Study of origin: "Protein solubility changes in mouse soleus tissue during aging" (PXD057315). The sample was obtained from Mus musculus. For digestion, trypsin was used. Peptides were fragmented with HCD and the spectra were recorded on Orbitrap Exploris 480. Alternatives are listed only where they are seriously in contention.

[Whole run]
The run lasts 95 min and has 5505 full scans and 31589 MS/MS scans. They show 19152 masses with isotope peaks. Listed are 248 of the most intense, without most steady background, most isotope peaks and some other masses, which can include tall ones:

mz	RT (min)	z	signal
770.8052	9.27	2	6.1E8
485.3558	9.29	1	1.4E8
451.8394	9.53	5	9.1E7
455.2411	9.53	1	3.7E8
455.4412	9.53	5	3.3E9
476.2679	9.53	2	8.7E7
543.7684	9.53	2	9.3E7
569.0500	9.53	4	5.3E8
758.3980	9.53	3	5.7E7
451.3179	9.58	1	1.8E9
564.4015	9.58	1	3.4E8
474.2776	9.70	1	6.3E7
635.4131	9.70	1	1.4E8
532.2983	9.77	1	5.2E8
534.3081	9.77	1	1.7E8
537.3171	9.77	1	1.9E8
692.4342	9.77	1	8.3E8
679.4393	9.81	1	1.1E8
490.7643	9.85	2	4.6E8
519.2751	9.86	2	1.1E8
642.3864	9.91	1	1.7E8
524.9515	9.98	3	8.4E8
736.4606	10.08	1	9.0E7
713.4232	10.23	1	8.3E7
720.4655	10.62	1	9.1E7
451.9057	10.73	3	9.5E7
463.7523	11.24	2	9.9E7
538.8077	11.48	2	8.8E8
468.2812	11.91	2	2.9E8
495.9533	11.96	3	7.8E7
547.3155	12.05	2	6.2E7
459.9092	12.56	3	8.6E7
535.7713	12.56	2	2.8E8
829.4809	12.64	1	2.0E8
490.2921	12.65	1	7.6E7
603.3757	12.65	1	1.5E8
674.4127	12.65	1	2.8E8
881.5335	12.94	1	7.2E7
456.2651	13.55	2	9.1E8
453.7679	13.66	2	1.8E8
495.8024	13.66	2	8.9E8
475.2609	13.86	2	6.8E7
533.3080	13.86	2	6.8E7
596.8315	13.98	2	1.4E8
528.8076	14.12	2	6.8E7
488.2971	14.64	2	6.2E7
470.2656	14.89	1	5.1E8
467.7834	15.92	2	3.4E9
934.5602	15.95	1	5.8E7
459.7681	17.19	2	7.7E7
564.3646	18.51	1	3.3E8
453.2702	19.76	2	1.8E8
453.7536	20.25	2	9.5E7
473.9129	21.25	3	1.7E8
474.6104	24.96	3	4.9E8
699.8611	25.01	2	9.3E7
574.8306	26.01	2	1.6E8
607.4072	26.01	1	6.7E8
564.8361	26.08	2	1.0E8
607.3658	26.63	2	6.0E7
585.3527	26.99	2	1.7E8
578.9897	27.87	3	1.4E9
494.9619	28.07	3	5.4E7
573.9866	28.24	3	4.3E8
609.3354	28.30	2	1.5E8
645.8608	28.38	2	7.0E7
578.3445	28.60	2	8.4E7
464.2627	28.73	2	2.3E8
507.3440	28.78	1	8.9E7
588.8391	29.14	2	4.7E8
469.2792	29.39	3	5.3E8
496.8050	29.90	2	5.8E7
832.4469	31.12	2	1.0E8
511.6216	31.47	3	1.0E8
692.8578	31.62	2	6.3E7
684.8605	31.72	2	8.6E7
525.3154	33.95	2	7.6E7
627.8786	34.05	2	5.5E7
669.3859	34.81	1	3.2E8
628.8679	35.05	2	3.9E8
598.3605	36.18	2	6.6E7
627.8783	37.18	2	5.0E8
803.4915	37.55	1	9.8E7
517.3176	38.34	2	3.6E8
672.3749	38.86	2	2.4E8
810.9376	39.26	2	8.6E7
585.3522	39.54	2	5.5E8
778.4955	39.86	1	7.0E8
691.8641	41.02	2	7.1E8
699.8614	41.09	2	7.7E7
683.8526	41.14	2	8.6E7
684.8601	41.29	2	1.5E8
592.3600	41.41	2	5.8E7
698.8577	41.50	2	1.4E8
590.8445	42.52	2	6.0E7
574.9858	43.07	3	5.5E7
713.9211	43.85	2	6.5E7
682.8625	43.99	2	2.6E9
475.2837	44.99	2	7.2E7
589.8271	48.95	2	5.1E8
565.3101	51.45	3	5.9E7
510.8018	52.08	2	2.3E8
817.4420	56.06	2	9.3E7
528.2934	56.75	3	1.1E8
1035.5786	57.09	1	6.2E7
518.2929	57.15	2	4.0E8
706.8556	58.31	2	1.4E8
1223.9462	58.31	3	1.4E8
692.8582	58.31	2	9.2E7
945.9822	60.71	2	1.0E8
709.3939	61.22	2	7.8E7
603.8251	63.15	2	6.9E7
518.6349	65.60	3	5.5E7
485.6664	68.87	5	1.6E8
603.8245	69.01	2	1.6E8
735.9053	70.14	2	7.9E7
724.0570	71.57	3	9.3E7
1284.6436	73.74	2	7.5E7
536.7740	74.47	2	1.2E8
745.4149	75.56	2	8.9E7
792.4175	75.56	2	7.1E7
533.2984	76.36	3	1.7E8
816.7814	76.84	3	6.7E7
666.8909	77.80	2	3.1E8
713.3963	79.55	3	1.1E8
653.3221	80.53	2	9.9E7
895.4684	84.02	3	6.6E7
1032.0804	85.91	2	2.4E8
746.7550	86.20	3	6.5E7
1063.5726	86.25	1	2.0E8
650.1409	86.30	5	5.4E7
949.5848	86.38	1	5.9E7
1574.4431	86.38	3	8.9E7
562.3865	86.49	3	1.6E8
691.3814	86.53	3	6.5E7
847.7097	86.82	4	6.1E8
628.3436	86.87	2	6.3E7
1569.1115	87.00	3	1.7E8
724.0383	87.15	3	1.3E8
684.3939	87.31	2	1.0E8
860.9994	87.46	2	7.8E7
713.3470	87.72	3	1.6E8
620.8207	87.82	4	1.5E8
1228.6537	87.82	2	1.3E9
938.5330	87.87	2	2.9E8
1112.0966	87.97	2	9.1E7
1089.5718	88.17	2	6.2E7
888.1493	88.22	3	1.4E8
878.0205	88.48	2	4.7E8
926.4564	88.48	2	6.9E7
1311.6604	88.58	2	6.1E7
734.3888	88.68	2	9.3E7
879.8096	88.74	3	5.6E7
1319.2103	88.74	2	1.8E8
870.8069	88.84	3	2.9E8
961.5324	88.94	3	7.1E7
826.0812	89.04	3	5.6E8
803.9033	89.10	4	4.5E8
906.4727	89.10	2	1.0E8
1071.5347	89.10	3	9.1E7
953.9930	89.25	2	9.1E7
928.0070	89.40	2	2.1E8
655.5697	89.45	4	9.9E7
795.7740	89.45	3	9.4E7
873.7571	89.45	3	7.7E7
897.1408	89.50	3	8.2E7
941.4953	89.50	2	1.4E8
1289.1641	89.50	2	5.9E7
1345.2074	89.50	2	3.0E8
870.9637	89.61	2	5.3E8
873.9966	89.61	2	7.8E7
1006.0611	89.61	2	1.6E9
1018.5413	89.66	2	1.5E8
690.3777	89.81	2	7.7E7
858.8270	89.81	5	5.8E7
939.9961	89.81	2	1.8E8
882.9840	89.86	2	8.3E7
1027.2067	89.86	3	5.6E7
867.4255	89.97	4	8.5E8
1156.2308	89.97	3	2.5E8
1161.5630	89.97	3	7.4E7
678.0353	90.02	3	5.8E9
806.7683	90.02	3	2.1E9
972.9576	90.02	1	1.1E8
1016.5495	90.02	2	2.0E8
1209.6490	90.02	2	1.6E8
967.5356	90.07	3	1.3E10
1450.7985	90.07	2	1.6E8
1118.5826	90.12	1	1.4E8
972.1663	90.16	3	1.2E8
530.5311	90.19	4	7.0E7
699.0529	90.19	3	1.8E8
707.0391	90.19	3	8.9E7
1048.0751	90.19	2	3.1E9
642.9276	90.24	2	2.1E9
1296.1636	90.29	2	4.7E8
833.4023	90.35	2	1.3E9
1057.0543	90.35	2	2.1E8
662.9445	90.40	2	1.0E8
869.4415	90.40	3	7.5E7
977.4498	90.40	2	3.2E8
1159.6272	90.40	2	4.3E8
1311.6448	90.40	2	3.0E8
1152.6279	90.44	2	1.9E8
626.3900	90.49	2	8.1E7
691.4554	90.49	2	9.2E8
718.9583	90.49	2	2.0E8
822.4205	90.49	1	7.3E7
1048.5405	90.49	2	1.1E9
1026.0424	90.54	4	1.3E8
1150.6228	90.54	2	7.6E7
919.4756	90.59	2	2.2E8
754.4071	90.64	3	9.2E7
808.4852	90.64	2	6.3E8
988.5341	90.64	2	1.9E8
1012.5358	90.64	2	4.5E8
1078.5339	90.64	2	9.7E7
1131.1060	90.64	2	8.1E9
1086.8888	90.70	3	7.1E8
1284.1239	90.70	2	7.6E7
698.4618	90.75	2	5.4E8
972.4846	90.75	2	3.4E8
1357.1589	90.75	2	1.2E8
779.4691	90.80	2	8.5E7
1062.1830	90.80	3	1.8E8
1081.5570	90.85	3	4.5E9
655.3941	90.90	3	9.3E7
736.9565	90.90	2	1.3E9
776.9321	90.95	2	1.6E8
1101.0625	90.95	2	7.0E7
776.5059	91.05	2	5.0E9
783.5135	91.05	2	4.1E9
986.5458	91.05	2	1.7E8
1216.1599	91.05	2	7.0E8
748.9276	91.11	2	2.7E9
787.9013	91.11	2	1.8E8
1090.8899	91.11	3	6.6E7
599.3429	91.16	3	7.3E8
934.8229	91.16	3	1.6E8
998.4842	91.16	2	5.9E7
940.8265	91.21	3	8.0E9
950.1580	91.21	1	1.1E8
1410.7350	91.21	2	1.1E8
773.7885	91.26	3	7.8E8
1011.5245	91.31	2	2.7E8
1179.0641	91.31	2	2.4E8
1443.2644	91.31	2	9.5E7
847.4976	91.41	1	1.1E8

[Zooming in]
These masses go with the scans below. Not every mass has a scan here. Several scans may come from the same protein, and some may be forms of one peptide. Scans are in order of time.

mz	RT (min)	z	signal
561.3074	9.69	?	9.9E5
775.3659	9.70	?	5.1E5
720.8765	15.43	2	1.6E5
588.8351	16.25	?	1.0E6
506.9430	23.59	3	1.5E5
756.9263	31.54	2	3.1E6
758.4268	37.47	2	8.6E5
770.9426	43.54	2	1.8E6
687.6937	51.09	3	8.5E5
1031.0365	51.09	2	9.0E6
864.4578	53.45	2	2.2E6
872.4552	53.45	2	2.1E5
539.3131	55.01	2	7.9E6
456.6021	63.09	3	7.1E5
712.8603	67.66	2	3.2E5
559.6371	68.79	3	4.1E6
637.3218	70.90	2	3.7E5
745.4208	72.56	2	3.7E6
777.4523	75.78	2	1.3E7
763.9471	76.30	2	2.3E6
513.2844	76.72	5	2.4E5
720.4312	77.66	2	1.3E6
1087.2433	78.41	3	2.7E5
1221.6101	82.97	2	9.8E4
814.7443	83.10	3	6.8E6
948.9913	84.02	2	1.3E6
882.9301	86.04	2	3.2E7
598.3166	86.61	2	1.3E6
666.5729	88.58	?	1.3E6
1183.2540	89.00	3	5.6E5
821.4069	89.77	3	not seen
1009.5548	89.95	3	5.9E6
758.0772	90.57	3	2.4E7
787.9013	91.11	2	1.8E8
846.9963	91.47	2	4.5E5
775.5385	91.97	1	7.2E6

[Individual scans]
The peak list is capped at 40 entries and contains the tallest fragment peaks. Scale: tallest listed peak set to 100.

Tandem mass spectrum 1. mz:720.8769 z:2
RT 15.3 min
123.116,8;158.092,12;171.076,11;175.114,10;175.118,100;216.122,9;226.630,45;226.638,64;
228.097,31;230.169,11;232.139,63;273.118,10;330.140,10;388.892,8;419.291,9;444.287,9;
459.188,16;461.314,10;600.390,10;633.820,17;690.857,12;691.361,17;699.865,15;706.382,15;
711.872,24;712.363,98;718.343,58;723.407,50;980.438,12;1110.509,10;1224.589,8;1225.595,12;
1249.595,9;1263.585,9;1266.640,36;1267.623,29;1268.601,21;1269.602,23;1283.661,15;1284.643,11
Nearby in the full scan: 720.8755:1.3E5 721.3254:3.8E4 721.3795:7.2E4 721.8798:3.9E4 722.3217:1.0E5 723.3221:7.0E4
ID: [TMTpro]-RFDAQTGADR - about even
From: 26S proteasome regulatory subunit 6B (Psmc4, P54775), if the peptide is right
Marked peaks: 175.118 = y1 | 718.343 = y7 | 980.438 = y9 | 461.314 = b1 | 723.407 = b3 | 1266.640 = b9 | 633.820 = b9 2+ | 158.092 = y1-NH3 | 273.118 = y2-NH3 | 706.382 = b3-NH3 | 1249.595 = b9-NH3 | 711.872 = p-H2O 2+ | 712.363 = p-NH3 2+

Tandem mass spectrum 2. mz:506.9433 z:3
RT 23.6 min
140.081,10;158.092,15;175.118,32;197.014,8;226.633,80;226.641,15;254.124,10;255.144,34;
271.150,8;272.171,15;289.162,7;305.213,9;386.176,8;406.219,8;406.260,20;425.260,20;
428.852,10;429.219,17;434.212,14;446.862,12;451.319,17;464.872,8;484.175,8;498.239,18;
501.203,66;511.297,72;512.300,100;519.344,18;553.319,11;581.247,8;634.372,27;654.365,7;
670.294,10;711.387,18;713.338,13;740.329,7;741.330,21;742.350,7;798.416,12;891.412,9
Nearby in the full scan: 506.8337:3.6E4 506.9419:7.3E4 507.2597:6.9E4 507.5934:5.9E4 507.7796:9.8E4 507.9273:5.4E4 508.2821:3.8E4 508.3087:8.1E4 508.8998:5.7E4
ID: [TMTpro]-TLDSSGTQHLR - almost certain
From: BUD13 homolog (Bud13, Q8R149)
Marked peaks: 175.118 = y1 | 425.260 = y3 | 553.319 = y4 | 654.365 = y5 | 711.387 = y6 | 798.416 = y7 | 406.260 = b1 | 519.344 = b2 | 634.372 = b3 | 158.092 = y1-NH3 | 305.213 = whole tag

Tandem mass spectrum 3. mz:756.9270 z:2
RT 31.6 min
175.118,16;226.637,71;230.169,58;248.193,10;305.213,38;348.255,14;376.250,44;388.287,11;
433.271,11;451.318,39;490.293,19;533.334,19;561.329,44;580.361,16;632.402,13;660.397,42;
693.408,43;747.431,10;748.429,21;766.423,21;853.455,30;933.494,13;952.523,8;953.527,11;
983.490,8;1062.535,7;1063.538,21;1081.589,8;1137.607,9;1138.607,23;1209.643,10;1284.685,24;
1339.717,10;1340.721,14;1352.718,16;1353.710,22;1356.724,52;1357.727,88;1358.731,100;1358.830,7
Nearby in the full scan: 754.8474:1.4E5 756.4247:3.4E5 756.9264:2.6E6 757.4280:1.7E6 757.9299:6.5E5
ID: [TMTpro]-AGGAVSGEEK[TMTpro] - almost certain
From: Acylamino-acid-releasing enzyme (Apeh, Q8R146)
Marked peaks: 451.318 = y1 | 580.361 = y2 | 766.423 = y4 | 853.455 = y5 | 952.523 = y6 | 1137.607 = y9 | 376.250 = b1 | 433.271 = b2 | 490.293 = b3 | 561.329 = b4 | 660.397 = b5 | 747.431 = b6 | 933.494 = b8 | 1062.535 = b9 | 348.255 = a1 | 533.334 = a4 | 632.402 = a5 | 305.213 = whole tag

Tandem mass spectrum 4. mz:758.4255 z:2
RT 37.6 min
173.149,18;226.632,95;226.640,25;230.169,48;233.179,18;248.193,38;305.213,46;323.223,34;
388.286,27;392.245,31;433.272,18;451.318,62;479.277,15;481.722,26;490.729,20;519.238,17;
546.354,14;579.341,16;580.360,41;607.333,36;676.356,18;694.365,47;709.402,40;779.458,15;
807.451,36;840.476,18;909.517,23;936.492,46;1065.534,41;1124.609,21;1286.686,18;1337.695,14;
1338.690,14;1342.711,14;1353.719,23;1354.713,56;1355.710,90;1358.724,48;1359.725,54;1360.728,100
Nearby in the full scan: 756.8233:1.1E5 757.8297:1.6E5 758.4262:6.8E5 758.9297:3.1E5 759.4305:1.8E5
ID: [TMTpro]-SSQSLEEK[TMTpro] - almost certain
From: Apoptotic chromatin condensation inducer in the nucleus (Acin1, Q9JIX8)
Marked peaks: 451.318 = y1 | 580.360 = y2 | 709.402 = y3 | 909.517 = y5 | 1124.609 = y7 | 392.245 = b1 | 479.277 = b2 | 607.333 = b3 | 694.365 = b4 | 807.451 = b5 | 936.492 = b6 | 1065.534 = b7 | 676.356 = b4-H2O | 579.341 = a3 | 779.458 = a5 | 305.213 = whole tag

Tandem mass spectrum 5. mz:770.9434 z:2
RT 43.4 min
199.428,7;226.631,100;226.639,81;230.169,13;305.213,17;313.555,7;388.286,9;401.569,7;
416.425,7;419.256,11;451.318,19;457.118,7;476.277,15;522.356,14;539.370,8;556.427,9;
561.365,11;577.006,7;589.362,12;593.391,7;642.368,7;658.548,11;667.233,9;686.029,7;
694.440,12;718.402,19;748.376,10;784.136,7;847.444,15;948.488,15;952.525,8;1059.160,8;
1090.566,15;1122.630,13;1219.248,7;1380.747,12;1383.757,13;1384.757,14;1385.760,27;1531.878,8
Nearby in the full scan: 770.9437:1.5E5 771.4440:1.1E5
ID: [TMTpro]-NGIEETAAK[TMTpro] - almost certain
From: Estradiol 17-beta-dehydrogenase 11 (Hsd17b11, Q9EQ06)
Marked peaks: 451.318 = y1 | 522.356 = y2 | 593.391 = y3 | 694.440 = y4 | 952.525 = y6 | 1122.630 = y8 | 419.256 = b1 | 476.277 = b2 | 589.362 = b3 | 718.402 = b4 | 847.444 = b5 | 948.488 = b6 | 1090.566 = b8 | 561.365 = a3 | 305.213 = whole tag

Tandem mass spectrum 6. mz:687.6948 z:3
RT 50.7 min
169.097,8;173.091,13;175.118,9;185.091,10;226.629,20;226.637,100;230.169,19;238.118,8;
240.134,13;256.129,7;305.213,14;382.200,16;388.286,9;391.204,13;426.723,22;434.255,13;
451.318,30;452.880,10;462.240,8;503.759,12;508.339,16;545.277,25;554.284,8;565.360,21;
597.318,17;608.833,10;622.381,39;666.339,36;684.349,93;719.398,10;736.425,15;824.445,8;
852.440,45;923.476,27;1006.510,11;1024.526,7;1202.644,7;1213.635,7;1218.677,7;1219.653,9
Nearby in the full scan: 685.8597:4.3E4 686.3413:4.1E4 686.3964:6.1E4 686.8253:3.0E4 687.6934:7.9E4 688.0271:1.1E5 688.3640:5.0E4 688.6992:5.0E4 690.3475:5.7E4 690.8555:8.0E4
ID: [TMTpro]-EYSPAATTAENGGGK[TMTpro] - almost certain
From: Sodium/potassium-transporting ATPase subunit alpha-2 (Atp1a2, Q6PIE5)
Marked peaks: 451.318 = y1 | 508.339 = y2 | 565.360 = y3 | 622.381 = y4 | 736.425 = y5 | 434.255 = b1 | 597.318 = b2 | 684.349 = b3 | 852.440 = b5 | 923.476 = b6 | 1024.526 = b7 | 719.398 = y5-NH3 | 666.339 = b3-H2O | 1006.510 = b7-H2O | 824.445 = a5 | 169.097 = int. PA | 173.091 = int. AT | 185.091 = int. SP | 238.118 = int. SPA-H2O | 240.134 = int. PAA | 256.129 = int. SPA | 305.213 = whole tag

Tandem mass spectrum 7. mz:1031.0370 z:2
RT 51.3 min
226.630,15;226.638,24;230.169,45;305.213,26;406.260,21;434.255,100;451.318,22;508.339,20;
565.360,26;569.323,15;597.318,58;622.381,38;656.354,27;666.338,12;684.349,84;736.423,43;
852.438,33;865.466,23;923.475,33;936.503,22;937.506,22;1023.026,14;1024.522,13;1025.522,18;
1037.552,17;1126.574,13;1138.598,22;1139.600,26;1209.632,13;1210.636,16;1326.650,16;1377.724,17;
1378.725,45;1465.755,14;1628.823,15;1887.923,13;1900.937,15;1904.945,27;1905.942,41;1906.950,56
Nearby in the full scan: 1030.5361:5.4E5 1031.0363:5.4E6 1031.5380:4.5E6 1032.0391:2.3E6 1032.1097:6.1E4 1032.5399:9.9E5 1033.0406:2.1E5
The same neutral mass as scan 6, at another charge. Recurring here: that scan's b5, b6, b7, y1, y2, y3, y4 and y5.
ID: [TMTpro]-EYSPAATTAENGGGK[TMTpro] - almost certain
From: Sodium/potassium-transporting ATPase subunit alpha-2 (Atp1a2, Q6PIE5)
Marked peaks: 451.318 = y1 | 508.339 = y2 | 565.360 = y3 | 622.381 = y4 | 736.423 = y5 | 865.466 = y6 | 936.503 = y7 | 1037.552 = y8 | 1138.598 = y9 | 1209.632 = y10 | 1377.724 = y12 | 434.255 = b1 | 597.318 = b2 | 684.349 = b3 | 852.438 = b5 | 923.475 = b6 | 1024.522 = b7 | 666.338 = b3-H2O | 406.260 = a1 | 569.323 = a2 | 656.354 = a3 | 305.213 = whole tag | 937.506 = y7 iso1 | 1139.600 = y9 iso1 | 1210.636 = y10 iso1

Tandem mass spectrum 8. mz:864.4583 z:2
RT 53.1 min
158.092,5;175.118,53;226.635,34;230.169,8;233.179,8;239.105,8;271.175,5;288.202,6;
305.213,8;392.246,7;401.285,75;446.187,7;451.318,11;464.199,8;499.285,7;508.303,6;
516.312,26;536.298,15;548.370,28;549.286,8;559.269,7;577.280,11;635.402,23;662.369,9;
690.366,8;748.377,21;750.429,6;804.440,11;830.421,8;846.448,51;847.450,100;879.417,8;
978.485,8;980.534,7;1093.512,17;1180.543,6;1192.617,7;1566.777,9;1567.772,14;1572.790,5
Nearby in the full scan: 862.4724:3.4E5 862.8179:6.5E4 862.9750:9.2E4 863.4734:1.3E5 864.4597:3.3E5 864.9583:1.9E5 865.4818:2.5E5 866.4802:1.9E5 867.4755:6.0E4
ID: [TMTpro]-SGSPDMVDSPK[TMTpro] - almost certain
From: Unconventional myosin-XVIIIa (Myo18a, A0A4Y5WWJ7)
Marked peaks: 451.318 = y1 | 548.370 = y2 | 635.402 = y3 | 750.429 = y4 | 980.534 = y6 | 1192.617 = y8 | 392.246 = b1 | 536.298 = b3 | 748.377 = b5 | 879.417 = b6 | 978.485 = b7 | 1093.512 = b8 | 1180.543 = b9 | 508.303 = a3 | 305.213 = whole tag

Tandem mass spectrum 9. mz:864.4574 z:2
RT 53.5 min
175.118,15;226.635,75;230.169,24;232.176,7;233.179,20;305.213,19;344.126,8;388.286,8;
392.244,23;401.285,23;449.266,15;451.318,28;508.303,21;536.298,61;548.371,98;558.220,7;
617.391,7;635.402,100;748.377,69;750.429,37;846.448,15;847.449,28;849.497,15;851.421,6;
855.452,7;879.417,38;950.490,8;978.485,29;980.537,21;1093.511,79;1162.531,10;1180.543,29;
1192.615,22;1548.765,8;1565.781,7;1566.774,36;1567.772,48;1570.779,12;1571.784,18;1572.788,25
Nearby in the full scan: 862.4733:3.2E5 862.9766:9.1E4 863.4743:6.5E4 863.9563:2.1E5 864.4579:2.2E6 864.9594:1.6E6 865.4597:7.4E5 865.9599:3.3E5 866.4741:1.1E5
Same precursor as scan 8 and at about the same time. Shared peaks include that scan's b8, b9, y1, y2, y3, y4, y6 and y8.
ID: [TMTpro]-SGSPDMVDSPK[TMTpro] - almost certain
From: Unconventional myosin-XVIIIa (Myo18a, A0A4Y5WWJ7)
Marked peaks: 451.318 = y1 | 548.371 = y2 | 635.402 = y3 | 750.429 = y4 | 849.497 = y5 | 980.537 = y6 | 1192.615 = y8 | 392.244 = b1 | 449.266 = b2 | 536.298 = b3 | 748.377 = b5 | 879.417 = b6 | 978.485 = b7 | 1093.511 = b8 | 1180.543 = b9 | 617.391 = y3-H2O | 1162.531 = b9-H2O | 508.303 = a3 | 851.421 = a6 | 950.490 = a7 | 855.452 = p-H2O 2+ | 344.126 = int. PDM | 558.220 = int. PDMVD | 305.213 = whole tag

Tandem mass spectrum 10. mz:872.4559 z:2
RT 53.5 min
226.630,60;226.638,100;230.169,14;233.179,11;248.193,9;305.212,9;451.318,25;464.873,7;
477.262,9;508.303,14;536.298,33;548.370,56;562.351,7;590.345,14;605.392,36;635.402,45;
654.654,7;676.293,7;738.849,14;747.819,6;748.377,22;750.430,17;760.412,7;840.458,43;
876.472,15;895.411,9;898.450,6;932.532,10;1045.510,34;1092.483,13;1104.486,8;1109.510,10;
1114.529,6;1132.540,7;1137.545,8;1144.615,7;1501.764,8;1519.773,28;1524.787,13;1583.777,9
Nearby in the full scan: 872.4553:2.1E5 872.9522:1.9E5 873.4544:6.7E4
Compared with scan 8, this peptide measures about 16.00 Da heavier. The peaks in common include scan 8's b3, b5, y1, y2, y3 and y4. Shifted by that mass: scan 8's b6 to 895.411, b8 to 1109.510.
ID: [TMTpro]-SGSPDM[Oxidation]VDSPK[TMTpro] - almost certain
From: Unconventional myosin-XVIIIa (Myo18a, A0A4Y5WWJ7)
Marked peaks: 451.318 = y1 | 548.370 = y2 | 635.402 = y3 | 750.430 = y4 | 536.298 = b3 | 748.377 = b5 | 895.411 = b6 | 1109.510 = b8 | 932.532 = y6-CH4SO | 1144.615 = y8-CH4SO | 1045.510 = b8-CH4SO | 1132.540 = b9-CH4SO | 508.303 = a3 | 840.458 = p-CH4SO 2+ | 305.212 = whole tag

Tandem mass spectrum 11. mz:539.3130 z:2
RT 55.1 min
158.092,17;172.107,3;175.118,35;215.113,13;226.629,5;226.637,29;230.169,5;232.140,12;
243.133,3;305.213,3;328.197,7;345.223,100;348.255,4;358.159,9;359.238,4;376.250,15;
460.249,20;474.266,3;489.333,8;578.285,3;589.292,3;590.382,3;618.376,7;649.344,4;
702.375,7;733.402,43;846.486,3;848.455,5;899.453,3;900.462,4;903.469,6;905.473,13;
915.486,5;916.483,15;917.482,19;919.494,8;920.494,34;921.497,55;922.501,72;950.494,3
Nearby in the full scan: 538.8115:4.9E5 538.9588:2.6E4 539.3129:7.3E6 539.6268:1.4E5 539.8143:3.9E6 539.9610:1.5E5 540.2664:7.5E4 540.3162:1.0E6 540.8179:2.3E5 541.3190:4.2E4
ID: [TMTpro]-ALEDLGR - almost certain
From: Long-chain-fatty-acid--CoA ligase 1 (Acsl1, P41216)
Marked peaks: 175.118 = y1 | 232.140 = y2 | 345.223 = y3 | 460.249 = y4 | 589.292 = y5 | 702.375 = y6 | 376.250 = b1 | 489.333 = b2 | 618.376 = b3 | 733.402 = b4 | 846.486 = b5 | 158.092 = y1-NH3 | 215.113 = y2-NH3 | 328.197 = y3-NH3 | 348.255 = a1 | 590.382 = a3 | 243.133 = int. LE | 358.159 = int. LED | 305.213 = whole tag

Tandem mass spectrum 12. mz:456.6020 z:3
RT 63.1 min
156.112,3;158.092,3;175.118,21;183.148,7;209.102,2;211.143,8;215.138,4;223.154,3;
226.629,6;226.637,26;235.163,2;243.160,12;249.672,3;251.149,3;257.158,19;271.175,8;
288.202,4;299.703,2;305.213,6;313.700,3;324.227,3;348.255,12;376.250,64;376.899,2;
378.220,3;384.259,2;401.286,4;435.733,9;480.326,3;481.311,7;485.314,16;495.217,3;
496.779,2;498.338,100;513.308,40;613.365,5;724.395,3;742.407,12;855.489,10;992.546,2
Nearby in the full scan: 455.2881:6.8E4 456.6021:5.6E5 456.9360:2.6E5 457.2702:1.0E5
ID: [TMTpro]-AHLEDPLLR - almost certain
From: A-kinase anchor protein 6 (Akap6, Q2VEB4)
Marked peaks: 175.118 = y1 | 288.202 = y2 | 401.286 = y3 | 498.338 = y4 | 249.672 = y4 2+ | 613.365 = y5 | 742.407 = y6 | 855.489 = y7 | 992.546 = y8 | 496.779 = y8 2+ | 376.250 = b1 | 513.308 = b2 | 257.158 = b2 2+ | 313.700 = b3 2+ | 378.220 = b4 2+ | 435.733 = b5 2+ | 158.092 = y1-NH3 | 271.175 = y2-NH3 | 384.259 = y3-NH3 | 480.326 = y4-H2O | 481.311 = y4-NH3 | 724.395 = y6-H2O | 348.255 = a1 | 485.314 = a2 | 183.148 = int. PL-CO | 211.143 = int. PL | 223.154 = int. HL-CO | 251.149 = int. HL | 324.227 = int. PLL | 495.217 = int. HLED | 305.213 = whole tag

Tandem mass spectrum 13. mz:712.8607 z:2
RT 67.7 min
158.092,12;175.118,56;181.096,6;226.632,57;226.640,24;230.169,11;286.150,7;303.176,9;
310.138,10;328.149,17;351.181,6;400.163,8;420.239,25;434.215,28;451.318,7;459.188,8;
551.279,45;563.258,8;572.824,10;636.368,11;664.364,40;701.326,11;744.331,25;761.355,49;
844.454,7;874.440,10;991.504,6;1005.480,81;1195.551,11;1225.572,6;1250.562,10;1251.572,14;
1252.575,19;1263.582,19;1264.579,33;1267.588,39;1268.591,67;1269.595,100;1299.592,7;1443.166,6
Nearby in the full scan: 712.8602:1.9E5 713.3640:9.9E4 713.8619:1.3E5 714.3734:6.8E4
ID: [TMTpro]-DMIPTEMQR - almost certain
From: Rho guanine nucleotide exchange factor 1 (Arhgef1, Q61210)
Marked peaks: 175.118 = y1 | 303.176 = y2 | 434.215 = y3 | 563.258 = y4 | 761.355 = y6 | 874.440 = y7 | 1005.480 = y8 | 420.239 = b1 | 551.279 = b2 | 664.364 = b3 | 991.504 = b6 | 158.092 = y1-NH3 | 286.150 = y2-NH3 | 744.331 = y6-NH3 | 844.454 = b5-H2O | 636.368 = a3 | 310.138 = int. PTE-H2O | 328.149 = int. PTE | 459.188 = int. PTEM

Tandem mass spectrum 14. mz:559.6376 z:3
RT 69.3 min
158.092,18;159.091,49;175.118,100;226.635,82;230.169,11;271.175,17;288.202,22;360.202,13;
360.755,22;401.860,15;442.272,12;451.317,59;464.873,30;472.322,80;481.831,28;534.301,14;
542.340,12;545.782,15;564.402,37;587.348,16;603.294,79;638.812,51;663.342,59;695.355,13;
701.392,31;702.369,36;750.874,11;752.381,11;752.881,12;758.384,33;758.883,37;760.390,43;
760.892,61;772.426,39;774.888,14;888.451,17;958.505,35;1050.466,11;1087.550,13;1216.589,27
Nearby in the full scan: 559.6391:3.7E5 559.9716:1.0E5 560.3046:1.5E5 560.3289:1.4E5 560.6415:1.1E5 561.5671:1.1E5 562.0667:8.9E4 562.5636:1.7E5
ID: [TMTpro]-REEWANDALLR - almost certain
From: Ecto-ADP-ribosyltransferase 3 (Art3, Q8R2G4)
Marked peaks: 175.118 = y1 | 288.202 = y2 | 472.322 = y4 | 587.348 = y5 | 701.392 = y6 | 772.426 = y7 | 958.505 = y8 | 1087.550 = y9 | 1216.589 = y10 | 360.202 = b3 2+ | 545.782 = b6 2+ | 603.294 = b7 2+ | 638.812 = b8 2+ | 695.355 = b9 2+ | 158.092 = y1-NH3 | 271.175 = y2-NH3 | 702.369 = b3-NH3 | 888.451 = b4-NH3 | 159.091 = immonium W

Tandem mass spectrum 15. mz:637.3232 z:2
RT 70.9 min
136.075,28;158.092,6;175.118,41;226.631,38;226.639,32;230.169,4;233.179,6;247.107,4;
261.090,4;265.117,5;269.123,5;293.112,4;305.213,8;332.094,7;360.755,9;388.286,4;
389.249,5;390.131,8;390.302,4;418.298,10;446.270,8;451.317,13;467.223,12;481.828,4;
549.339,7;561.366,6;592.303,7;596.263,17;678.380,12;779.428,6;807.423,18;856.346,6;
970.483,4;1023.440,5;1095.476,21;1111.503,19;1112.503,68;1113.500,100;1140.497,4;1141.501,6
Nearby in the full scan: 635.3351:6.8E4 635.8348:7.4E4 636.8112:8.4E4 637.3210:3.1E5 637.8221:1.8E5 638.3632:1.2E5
ID: [TMTpro]-LMEEYER - almost certain
From: Alpha-actinin-2 (Actn2, Q9JI91)
Marked peaks: 175.118 = y1 | 467.223 = y3 | 596.263 = y4 | 856.346 = y6 | 418.298 = b1 | 549.339 = b2 | 678.380 = b3 | 807.423 = b4 | 970.483 = b5 | 158.092 = y1-NH3 | 390.302 = a1 | 779.428 = a4 | 390.131 = int. MEE | 136.075 = immonium Y | 305.213 = whole tag

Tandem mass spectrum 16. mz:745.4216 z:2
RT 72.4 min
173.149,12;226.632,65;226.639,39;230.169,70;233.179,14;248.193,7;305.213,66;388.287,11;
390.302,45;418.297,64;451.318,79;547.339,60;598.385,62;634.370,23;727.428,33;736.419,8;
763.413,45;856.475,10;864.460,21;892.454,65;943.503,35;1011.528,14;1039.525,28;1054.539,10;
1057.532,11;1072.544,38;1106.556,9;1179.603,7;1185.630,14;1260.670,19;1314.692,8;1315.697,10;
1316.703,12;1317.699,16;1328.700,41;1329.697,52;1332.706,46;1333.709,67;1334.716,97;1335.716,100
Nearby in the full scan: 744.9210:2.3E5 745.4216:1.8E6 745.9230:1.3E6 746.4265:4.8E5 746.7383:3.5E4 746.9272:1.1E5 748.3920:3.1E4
ID: [TMTpro]-IESEEFK[TMTpro] - almost certain
From: BolA-like protein 3 (Bola3, Q8CEI1)
Marked peaks: 451.318 = y1 | 598.385 = y2 | 727.428 = y3 | 856.475 = y4 | 943.503 = y5 | 1072.544 = y6 | 418.297 = b1 | 547.339 = b2 | 634.370 = b3 | 763.413 = b4 | 892.454 = b5 | 1039.525 = b6 | 1054.539 = y6-H2O | 390.302 = a1 | 864.460 = a5 | 1011.528 = a6 | 736.419 = p-H2O 2+ | 305.213 = whole tag

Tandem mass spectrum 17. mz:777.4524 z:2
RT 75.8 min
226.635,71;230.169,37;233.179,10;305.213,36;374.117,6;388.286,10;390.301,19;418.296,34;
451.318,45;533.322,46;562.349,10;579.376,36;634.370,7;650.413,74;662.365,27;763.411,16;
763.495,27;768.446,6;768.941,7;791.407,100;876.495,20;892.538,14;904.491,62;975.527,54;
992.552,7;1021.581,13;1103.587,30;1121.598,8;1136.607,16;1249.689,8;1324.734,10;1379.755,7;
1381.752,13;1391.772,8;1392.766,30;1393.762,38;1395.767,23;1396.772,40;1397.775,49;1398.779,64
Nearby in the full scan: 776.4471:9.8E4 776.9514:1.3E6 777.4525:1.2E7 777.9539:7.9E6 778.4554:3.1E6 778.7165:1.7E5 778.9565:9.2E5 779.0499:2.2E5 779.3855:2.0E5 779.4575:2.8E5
ID: [TMTpro]-LDEEIAQK[TMTpro] - almost certain
From: Myosin-11 (Myh11, O08638)
Marked peaks: 451.318 = y1 | 579.376 = y2 | 650.413 = y3 | 763.495 = y4 | 892.538 = y5 | 1021.581 = y6 | 1136.607 = y7 | 418.296 = b1 | 533.322 = b2 | 662.365 = b3 | 791.407 = b4 | 904.491 = b5 | 975.527 = b6 | 1103.587 = b7 | 562.349 = y2-NH3 | 390.301 = a1 | 634.370 = a3 | 763.411 = a4 | 876.495 = a5 | 768.446 = p-H2O 2+ | 768.941 = p-NH3 2+ | 374.117 = int. DEE | 305.213 = whole tag

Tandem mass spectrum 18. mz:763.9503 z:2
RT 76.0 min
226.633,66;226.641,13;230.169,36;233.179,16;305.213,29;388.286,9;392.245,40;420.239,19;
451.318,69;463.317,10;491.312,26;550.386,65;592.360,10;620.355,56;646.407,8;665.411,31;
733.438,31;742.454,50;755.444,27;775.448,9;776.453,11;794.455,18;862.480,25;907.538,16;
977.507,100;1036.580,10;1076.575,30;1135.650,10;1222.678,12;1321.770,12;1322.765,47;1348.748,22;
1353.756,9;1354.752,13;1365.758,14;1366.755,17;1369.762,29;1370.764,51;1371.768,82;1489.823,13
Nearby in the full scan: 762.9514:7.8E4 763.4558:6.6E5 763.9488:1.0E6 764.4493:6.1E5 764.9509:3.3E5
ID: [TMTpro]-SVELEDVK[TMTpro] - almost certain
From: AP-1 complex subunit mu-2 (Ap1m2, Q9WVP1) (or a close relative)
Marked peaks: 451.318 = y1 | 550.386 = y2 | 665.411 = y3 | 794.455 = y4 | 907.538 = y5 | 1036.580 = y6 | 1135.650 = y7 | 392.245 = b1 | 491.312 = b2 | 620.355 = b3 | 733.438 = b4 | 862.480 = b5 | 977.507 = b6 | 1076.575 = b7 | 463.317 = a2 | 592.360 = a3 | 305.213 = whole tag

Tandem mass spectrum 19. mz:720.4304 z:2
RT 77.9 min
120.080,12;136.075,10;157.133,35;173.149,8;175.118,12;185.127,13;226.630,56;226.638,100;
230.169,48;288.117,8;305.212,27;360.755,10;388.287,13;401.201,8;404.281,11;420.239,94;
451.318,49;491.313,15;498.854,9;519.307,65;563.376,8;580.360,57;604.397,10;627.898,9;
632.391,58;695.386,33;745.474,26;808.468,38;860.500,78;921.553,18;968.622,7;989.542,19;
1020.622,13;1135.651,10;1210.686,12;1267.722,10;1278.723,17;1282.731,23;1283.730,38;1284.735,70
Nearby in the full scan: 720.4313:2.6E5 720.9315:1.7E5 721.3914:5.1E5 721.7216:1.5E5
ID: [TMTpro]-DVILDEK[TMTpro] - almost certain
From: Myoferlin (Myof, Q69ZN7)
Marked peaks: 451.318 = y1 | 580.360 = y2 | 695.386 = y3 | 808.468 = y4 | 921.553 = y5 | 1020.622 = y6 | 420.239 = b1 | 519.307 = b2 | 632.391 = b3 | 745.474 = b4 | 860.500 = b5 | 989.542 = b6 | 491.313 = a2 | 604.397 = a3 | 305.212 = whole tag

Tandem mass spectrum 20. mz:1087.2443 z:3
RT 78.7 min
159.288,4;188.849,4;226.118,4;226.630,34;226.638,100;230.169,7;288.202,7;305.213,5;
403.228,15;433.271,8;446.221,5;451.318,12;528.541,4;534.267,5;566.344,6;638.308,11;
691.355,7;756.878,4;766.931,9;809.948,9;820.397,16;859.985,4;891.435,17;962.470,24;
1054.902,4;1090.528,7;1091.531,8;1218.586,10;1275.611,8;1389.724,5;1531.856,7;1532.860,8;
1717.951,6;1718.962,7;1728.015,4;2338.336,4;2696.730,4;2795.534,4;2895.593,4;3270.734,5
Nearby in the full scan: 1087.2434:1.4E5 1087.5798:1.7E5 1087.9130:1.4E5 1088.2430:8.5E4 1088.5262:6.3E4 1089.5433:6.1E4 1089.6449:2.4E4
ID: [TMTpro]-QEEEAAQQGPAVVSPASDYK[TMTpro]DK[TMTpro] - almost certain
From: Sperm-associated antigen 7 (Spag7, Q7TNE3)
Marked peaks: 451.318 = y1 | 566.344 = y2 | 1531.856 = y8 | 809.948 = y9 2+ | 1717.951 = y10 | 433.271 = b1 | 691.355 = b3 | 820.397 = b4 | 891.435 = b5 | 962.470 = b6 | 1090.528 = b7 | 1218.586 = b8 | 1275.611 = b9 | 226.118 = int. GPA | 305.213 = whole tag | 1091.531 = b7 iso1 | 1532.860 = y8 iso1 | 1718.962 = y10 iso1

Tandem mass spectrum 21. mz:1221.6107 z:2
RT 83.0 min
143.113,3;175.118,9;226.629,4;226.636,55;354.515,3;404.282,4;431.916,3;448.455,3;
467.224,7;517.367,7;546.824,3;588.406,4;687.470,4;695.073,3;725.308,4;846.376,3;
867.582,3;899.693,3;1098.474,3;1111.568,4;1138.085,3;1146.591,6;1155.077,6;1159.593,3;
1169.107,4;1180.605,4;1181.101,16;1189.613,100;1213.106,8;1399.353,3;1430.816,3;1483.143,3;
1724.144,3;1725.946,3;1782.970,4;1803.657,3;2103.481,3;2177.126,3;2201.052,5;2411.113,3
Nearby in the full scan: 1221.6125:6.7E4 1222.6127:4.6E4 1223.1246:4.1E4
ID: [TMTpro]-VLAVNQENERLM[Oxidation]EEYER - highly likely
From: Alpha-actinin-2 (Actn2, Q9JI91)
Marked peaks: 175.118 = y1 | 467.224 = y3 | 725.308 = y5 | 404.282 = b1 | 517.367 = b2 | 588.406 = b3 | 687.470 = b4 | 1782.970 = b13-CH4SO | 1189.613 = p-CH4SO 2+ | 1213.106 = p-NH3 2+

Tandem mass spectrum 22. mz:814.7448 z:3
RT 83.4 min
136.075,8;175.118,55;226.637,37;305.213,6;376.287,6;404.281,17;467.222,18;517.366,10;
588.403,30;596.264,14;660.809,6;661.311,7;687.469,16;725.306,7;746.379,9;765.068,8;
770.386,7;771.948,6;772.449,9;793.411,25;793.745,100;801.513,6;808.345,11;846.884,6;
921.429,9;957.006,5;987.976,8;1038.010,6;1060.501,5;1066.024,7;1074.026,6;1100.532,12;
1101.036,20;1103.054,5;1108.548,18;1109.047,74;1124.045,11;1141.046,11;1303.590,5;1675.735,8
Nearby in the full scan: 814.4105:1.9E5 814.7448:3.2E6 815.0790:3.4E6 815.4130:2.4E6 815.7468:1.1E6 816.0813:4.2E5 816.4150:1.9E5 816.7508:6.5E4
The same neutral mass as scan 21, in a different charge state and at about the same time. Shared peaks include scan 21's b1, b2, b3, b4, y1, y3 and y5.
ID: [TMTpro]-VLAVNQENERLM[Oxidation]EEYER - almost certain
From: Alpha-actinin-2 (Actn2, Q9JI91)
Marked peaks: 175.118 = y1 | 467.222 = y3 | 596.264 = y4 | 725.306 = y5 | 404.281 = b1 | 517.366 = b2 | 588.403 = b3 | 687.469 = b4 | 801.513 = b5 | 808.345 = y6-CH4SO | 921.429 = y7-CH4SO | 376.287 = a1 | 793.411 = p-CH4SO 3+ | 136.075 = immonium Y | 305.213 = whole tag

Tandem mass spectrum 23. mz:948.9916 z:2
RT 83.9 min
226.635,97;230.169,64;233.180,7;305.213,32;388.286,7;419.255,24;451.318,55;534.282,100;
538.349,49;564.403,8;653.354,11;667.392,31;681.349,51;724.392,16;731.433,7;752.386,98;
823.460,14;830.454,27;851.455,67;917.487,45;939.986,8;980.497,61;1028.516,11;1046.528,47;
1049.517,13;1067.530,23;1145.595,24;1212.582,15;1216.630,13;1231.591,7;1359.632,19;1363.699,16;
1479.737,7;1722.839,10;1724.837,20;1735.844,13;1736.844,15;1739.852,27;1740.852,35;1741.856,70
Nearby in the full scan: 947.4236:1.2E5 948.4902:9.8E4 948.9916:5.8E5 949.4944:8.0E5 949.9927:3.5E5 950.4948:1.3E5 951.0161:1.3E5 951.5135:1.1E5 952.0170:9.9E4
ID: [TMTpro]-NDFAVESYESK[TMTpro] - almost certain
From: Protein Niban 1 (Niban1, Q3UW53)
Marked peaks: 451.318 = y1 | 538.349 = y2 | 667.392 = y3 | 830.454 = y4 | 917.487 = y5 | 1046.528 = y6 | 1145.595 = y7 | 1216.630 = y8 | 1363.699 = y9 | 419.255 = b1 | 534.282 = b2 | 681.349 = b3 | 752.386 = b4 | 851.455 = b5 | 980.497 = b6 | 1067.530 = b7 | 1359.632 = b9 | 1028.516 = y6-H2O | 1049.517 = b7-H2O | 1212.582 = b8-H2O | 653.354 = a3 | 724.392 = a4 | 823.460 = a5 | 939.986 = p-H2O 2+ | 305.213 = whole tag

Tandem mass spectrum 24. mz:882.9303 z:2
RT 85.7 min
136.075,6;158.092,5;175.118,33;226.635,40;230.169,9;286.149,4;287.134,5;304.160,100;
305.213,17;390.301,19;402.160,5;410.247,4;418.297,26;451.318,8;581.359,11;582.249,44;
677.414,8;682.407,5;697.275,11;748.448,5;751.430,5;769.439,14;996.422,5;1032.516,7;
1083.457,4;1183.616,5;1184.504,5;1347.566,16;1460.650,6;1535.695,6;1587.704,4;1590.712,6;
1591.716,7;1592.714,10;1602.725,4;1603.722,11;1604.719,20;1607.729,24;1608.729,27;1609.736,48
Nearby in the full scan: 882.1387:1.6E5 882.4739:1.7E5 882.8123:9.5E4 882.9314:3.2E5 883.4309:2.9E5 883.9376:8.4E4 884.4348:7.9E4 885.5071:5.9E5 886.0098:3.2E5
ID: [TMTpro]-IYTSIGEDYDER - almost certain
From: Prohibitin 1 (Phb1, P67778)
Marked peaks: 175.118 = y1 | 304.160 = y2 | 582.249 = y4 | 697.275 = y5 | 996.422 = y8 | 1083.457 = y9 | 1184.504 = y10 | 1347.566 = y11 | 418.297 = b1 | 581.359 = b2 | 682.407 = b3 | 769.439 = b4 | 1183.616 = b8 | 158.092 = y1-NH3 | 286.149 = y2-H2O | 287.134 = y2-NH3 | 402.160 = y3-NH3 | 751.430 = b4-H2O | 390.301 = a1 | 136.075 = immonium Y | 305.213 = whole tag

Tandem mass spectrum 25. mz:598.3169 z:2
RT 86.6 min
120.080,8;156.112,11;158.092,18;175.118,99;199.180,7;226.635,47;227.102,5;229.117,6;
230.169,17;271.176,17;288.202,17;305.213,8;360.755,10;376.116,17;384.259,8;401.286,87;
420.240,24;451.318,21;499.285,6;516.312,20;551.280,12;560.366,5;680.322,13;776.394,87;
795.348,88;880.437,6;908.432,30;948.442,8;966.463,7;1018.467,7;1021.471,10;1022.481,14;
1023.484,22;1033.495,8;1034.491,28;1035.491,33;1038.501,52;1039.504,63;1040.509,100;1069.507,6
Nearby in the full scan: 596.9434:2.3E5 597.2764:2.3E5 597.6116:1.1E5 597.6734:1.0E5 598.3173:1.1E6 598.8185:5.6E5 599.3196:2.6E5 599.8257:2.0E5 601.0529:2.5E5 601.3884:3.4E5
ID: [TMTpro]-DMEDLLR - almost certain
From: Rho guanine nucleotide exchange factor 1 (Arhgef1, Q61210)
Marked peaks: 175.118 = y1 | 288.202 = y2 | 401.286 = y3 | 516.312 = y4 | 776.394 = y6 | 420.240 = b1 | 551.280 = b2 | 680.322 = b3 | 795.348 = b4 | 908.432 = b5 | 158.092 = y1-NH3 | 271.176 = y2-NH3 | 384.259 = y3-NH3 | 499.285 = y4-NH3 | 880.437 = a5 | 229.117 = int. DL | 376.116 = int. MED | 305.213 = whole tag

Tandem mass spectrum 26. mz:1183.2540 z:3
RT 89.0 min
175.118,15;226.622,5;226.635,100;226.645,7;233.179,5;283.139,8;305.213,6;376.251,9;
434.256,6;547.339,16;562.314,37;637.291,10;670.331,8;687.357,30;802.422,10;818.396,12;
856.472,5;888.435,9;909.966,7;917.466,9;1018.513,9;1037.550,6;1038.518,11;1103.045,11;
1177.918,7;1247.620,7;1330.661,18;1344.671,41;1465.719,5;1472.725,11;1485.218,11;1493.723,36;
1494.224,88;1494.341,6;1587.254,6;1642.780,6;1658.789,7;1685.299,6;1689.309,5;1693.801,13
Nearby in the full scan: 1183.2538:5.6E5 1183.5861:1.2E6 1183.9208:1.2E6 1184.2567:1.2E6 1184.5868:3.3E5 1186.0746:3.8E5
ID: [TMTpro]-AADGPGDRFIIGESQAGEQPTQTVMPGQVMR - highly likely
From: Gephyrin (Gphn, Q8BUV3)
Marked peaks: 175.118 = y1 | 687.357 = y6 | 818.396 = y7 | 917.466 = y8 | 1018.513 = y9 | 1247.620 = y11 | 1344.671 = y12 | 1472.725 = y13 | 1658.789 = y15 | 1330.661 = y24 2+ | 1493.723 = y28 2+ | 376.251 = b1 | 562.314 = b3 | 888.435 = b7 | 802.422 = b13 2+ | 909.966 = b15 2+ | 1038.518 = b18 2+ | 670.331 = y6-NH3 | 1485.218 = y28-NH3 2+ | 283.139 = int. PGQ | 305.213 = whole tag | 1494.224 = y28 2+ iso1

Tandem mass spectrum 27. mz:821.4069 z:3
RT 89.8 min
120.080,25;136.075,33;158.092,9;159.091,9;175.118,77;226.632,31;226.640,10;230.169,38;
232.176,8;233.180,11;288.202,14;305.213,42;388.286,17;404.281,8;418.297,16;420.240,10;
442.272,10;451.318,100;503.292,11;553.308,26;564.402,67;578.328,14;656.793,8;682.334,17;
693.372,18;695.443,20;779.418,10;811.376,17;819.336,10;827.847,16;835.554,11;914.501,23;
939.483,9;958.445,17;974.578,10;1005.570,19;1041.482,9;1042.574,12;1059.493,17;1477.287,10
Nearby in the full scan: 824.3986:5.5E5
ID: [TMTpro]-DFDEFTHDNNDIMLK[TMTpro] - almost certain
From: RIKEN cDNA 2700097O09 gene (2700097O09Rik, Q6PGK3)
Marked peaks: 451.318 = y1 | 564.402 = y2 | 695.443 = y3 | 420.240 = b1 | 682.334 = b3 | 811.376 = b4 | 958.445 = b5 | 1059.493 = b6 | 827.847 = b11 2+ | 1041.482 = b6-H2O | 819.336 = b11-NH3 2+ | 120.080 = immonium F | 305.213 = whole tag

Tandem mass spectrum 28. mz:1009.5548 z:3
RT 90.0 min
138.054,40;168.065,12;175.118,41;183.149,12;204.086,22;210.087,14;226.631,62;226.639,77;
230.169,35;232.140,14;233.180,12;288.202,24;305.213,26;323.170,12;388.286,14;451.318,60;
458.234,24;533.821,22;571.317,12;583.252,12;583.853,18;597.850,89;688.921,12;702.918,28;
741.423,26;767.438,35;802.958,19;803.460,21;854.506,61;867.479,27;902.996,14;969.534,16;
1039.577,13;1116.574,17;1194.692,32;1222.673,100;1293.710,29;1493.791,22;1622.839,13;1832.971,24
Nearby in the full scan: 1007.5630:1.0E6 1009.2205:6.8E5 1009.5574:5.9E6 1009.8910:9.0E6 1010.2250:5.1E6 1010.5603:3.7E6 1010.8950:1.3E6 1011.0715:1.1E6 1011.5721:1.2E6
ID: [TMTpro]-EK[TMTpro]EAQPLEAEAPGVDLGILPEGR - almost certain
From: Protein Niban 1 (Niban1, Q3UW53)
Marked peaks: 175.118 = y1 | 232.140 = y2 | 458.234 = y4 | 571.317 = y5 | 741.423 = y7 | 854.506 = y8 | 969.534 = y9 | 1222.673 = y12 | 1293.710 = y13 | 1493.791 = y15 | 1622.839 = y16 | 1832.971 = y18 | 533.821 = b4 2+ | 1194.692 = b5 | 597.850 = b5 2+ | 702.918 = b7 2+ | 767.438 = b8 2+ | 802.958 = b9 2+ | 867.479 = b10 2+ | 902.996 = b11 2+ | 305.213 = whole tag | 803.460 = b9 2+ iso1

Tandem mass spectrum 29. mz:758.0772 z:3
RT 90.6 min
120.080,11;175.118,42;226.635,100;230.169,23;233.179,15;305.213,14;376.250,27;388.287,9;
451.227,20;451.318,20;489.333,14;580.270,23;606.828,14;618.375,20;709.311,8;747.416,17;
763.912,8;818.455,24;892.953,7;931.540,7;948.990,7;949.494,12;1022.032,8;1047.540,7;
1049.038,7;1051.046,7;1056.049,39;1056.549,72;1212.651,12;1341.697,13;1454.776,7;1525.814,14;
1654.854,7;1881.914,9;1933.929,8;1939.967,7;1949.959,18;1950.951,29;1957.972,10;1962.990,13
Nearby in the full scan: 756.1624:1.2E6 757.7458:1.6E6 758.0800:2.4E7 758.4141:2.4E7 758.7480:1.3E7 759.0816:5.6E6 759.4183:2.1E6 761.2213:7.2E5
ID: [TMTpro]-ALEEALEAK[TMTpro]EEFER - almost certain
From: Myosin-10 (Myh10, Q61879)
Marked peaks: 175.118 = y1 | 451.227 = y3 | 580.270 = y4 | 709.311 = y5 | 1212.651 = y7 | 606.828 = y7 2+ | 1341.697 = y8 | 1454.776 = y9 | 1525.814 = y10 | 1654.854 = y11 | 948.990 = y13 2+ | 376.250 = b1 | 489.333 = b2 | 618.375 = b3 | 747.416 = b4 | 818.455 = b5 | 931.540 = b6 | 120.080 = immonium F | 305.213 = whole tag | 949.494 = y13 2+ iso1

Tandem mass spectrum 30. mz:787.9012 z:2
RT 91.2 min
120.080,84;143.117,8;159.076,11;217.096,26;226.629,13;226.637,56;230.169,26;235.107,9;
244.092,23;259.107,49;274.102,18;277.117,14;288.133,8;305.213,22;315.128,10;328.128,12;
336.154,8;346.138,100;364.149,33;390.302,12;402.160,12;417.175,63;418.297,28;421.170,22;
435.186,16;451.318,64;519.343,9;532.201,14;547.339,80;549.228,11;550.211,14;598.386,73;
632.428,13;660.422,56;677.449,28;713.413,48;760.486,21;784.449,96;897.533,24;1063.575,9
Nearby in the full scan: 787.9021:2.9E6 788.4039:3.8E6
ID: [Acetyl]-SFSADQIADFK[TMTpro] - almost certain
From: Isoform MLC3 of Myosin light chain 1/3, skeletal muscle isoform (Myl1, P05977-2) (or a close relative)
Marked peaks: 451.318 = y1 | 598.386 = y2 | 713.413 = y3 | 784.449 = y4 | 897.533 = y5 | 277.117 = b2 | 364.149 = b3 | 435.186 = b4 | 550.211 = b5 | 259.107 = b2-H2O | 346.138 = b3-H2O | 417.175 = b4-H2O | 532.201 = b5-H2O | 336.154 = a3 | 159.076 = int. SA | 217.096 = int. FS-H2O | 235.107 = int. FS | 244.092 = int. DQ | 274.102 = int. SAD | 315.128 = int. ADQ | 402.160 = int. SADQ | 421.170 = int. FSAD | 120.080 = immonium F | 305.213 = whole tag

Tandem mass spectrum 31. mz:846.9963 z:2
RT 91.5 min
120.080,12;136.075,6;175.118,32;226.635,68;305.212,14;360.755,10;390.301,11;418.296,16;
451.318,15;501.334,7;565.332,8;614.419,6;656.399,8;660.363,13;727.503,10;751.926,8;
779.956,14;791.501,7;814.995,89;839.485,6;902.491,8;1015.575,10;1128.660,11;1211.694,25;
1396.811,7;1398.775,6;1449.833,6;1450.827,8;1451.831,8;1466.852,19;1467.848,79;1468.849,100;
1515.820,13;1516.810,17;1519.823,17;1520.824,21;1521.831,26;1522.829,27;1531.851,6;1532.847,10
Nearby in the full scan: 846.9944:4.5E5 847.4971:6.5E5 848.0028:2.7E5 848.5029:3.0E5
ID: [TMTpro]-LM[Oxidation]LLLEVISGER - highly likely
From: Alpha-actinin-2 (Actn2, Q9JI91) (or a close relative)
Marked peaks: 175.118 = y1 | 660.363 = y6 | 902.491 = y8 | 1015.575 = y9 | 1128.660 = y10 | 418.296 = b1 | 565.332 = b2 | 791.501 = b4 | 1211.694 = y11-CH4SO | 501.334 = b2-CH4SO | 614.419 = b3-CH4SO | 727.503 = b4-CH4SO | 390.301 = a1 | 814.995 = p-CH4SO 2+ | 305.212 = whole tag

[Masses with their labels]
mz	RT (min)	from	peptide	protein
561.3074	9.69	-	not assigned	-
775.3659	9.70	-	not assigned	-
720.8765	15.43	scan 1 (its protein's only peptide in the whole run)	[TMTpro]-RFDAQTGADR (only a guess)	Psmc4, if the peptide is right (rests on one peptide)
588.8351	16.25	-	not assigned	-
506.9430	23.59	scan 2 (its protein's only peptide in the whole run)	[TMTpro]-TLDSSGTQHLR	Bud13 (rests on one peptide)
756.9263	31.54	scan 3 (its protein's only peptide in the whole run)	[TMTpro]-AGGAVSGEEK[TMTpro]	Apeh (rests on one peptide)
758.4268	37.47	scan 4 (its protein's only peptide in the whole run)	[TMTpro]-SSQSLEEK[TMTpro]	Acin1 (rests on one peptide)
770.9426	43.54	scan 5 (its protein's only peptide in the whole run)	[TMTpro]-NGIEETAAK[TMTpro]	Hsd17b11 (rests on one peptide)
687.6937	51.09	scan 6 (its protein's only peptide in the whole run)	[TMTpro]-EYSPAATTAENGGGK[TMTpro]	Atp1a2 (rests on one peptide)
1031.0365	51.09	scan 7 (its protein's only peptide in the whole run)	[TMTpro]-EYSPAATTAENGGGK[TMTpro]	Atp1a2 (rests on one peptide)
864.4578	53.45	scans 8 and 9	[TMTpro]-SGSPDMVDSPK[TMTpro]	Myo18a
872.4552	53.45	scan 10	[TMTpro]-SGSPDM[Oxidation]VDSPK[TMTpro]	Myo18a
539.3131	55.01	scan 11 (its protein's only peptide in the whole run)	[TMTpro]-ALEDLGR	Acsl1 (rests on one peptide)
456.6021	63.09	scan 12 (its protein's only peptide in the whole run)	[TMTpro]-AHLEDPLLR	Akap6 (rests on one peptide)
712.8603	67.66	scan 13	[TMTpro]-DMIPTEMQR	Arhgef1
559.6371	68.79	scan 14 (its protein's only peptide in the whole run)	[TMTpro]-REEWANDALLR	Art3 (rests on one peptide)
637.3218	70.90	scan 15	[TMTpro]-LMEEYER	Actn2
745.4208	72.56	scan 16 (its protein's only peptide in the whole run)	[TMTpro]-IESEEFK[TMTpro]	Bola3 (rests on one peptide)
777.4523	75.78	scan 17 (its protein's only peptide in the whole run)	[TMTpro]-LDEEIAQK[TMTpro]	Myh11 (rests on one peptide)
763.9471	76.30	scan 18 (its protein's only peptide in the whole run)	[TMTpro]-SVELEDVK[TMTpro]	Ap1m2 (or a close relative) (rests on one peptide)
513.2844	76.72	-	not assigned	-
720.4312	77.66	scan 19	[TMTpro]-DVILDEK[TMTpro]	Myof
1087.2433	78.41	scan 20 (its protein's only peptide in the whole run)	[TMTpro]-QEEEAAQQGPAVVSPASDYK[TMTpro]DK[TMTpro]	Spag7 (rests on one peptide)
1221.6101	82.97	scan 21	[TMTpro]-VLAVNQENERLM[Oxidation]EEYER	Actn2
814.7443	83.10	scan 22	[TMTpro]-VLAVNQENERLM[Oxidation]EEYER	Actn2
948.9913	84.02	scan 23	[TMTpro]-NDFAVESYESK[TMTpro]	Niban1
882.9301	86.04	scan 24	[TMTpro]-IYTSIGEDYDER	Phb1
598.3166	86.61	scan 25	[TMTpro]-DMEDLLR	Arhgef1
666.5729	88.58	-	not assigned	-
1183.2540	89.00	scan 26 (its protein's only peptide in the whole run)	[TMTpro]-AADGPGDRFIIGESQAGEQPTQTVMPGQVMR	Gphn (rests on one peptide)
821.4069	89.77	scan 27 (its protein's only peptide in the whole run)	[TMTpro]-DFDEFTHDNNDIMLK[TMTpro]	RIKEN cDNA 2700097O09 gene (Q6PGK3) (rests on one peptide)
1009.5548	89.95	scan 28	[TMTpro]-EK[TMTpro]EAQPLEAEAPGVDLGILPEGR	Niban1
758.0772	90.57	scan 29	[TMTpro]-ALEEALEAK[TMTpro]EEFER	Myh10
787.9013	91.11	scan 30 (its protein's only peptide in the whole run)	[Acetyl]-SFSADQIADFK[TMTpro]	Myl1 (or a close relative) (rests on one peptide)
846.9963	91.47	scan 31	[TMTpro]-LM[Oxidation]LLLEVISGER	Actn2 (or a close relative)
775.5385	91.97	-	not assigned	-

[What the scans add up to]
- Scans 13 and 25: 2 peptides of Rho guanine nucleotide exchange factor 1 (Arhgef1, Q61210). These scans cover residues 555-563 and 607-613 of its 920 residues.
- Scans 15, 21, 22 and 31: 3 peptides of Alpha-actinin-2 (Actn2, Q9JI91). These scans cover residues 72-83 and 272-288 of its 894 residues. 1 of the peptides could also come from a close relative.
- Scans 23 and 28: 2 peptides of Protein Niban 1 (Niban1, Q3UW53). These scans cover residues 95-105 and 763-785 of its 926 residues.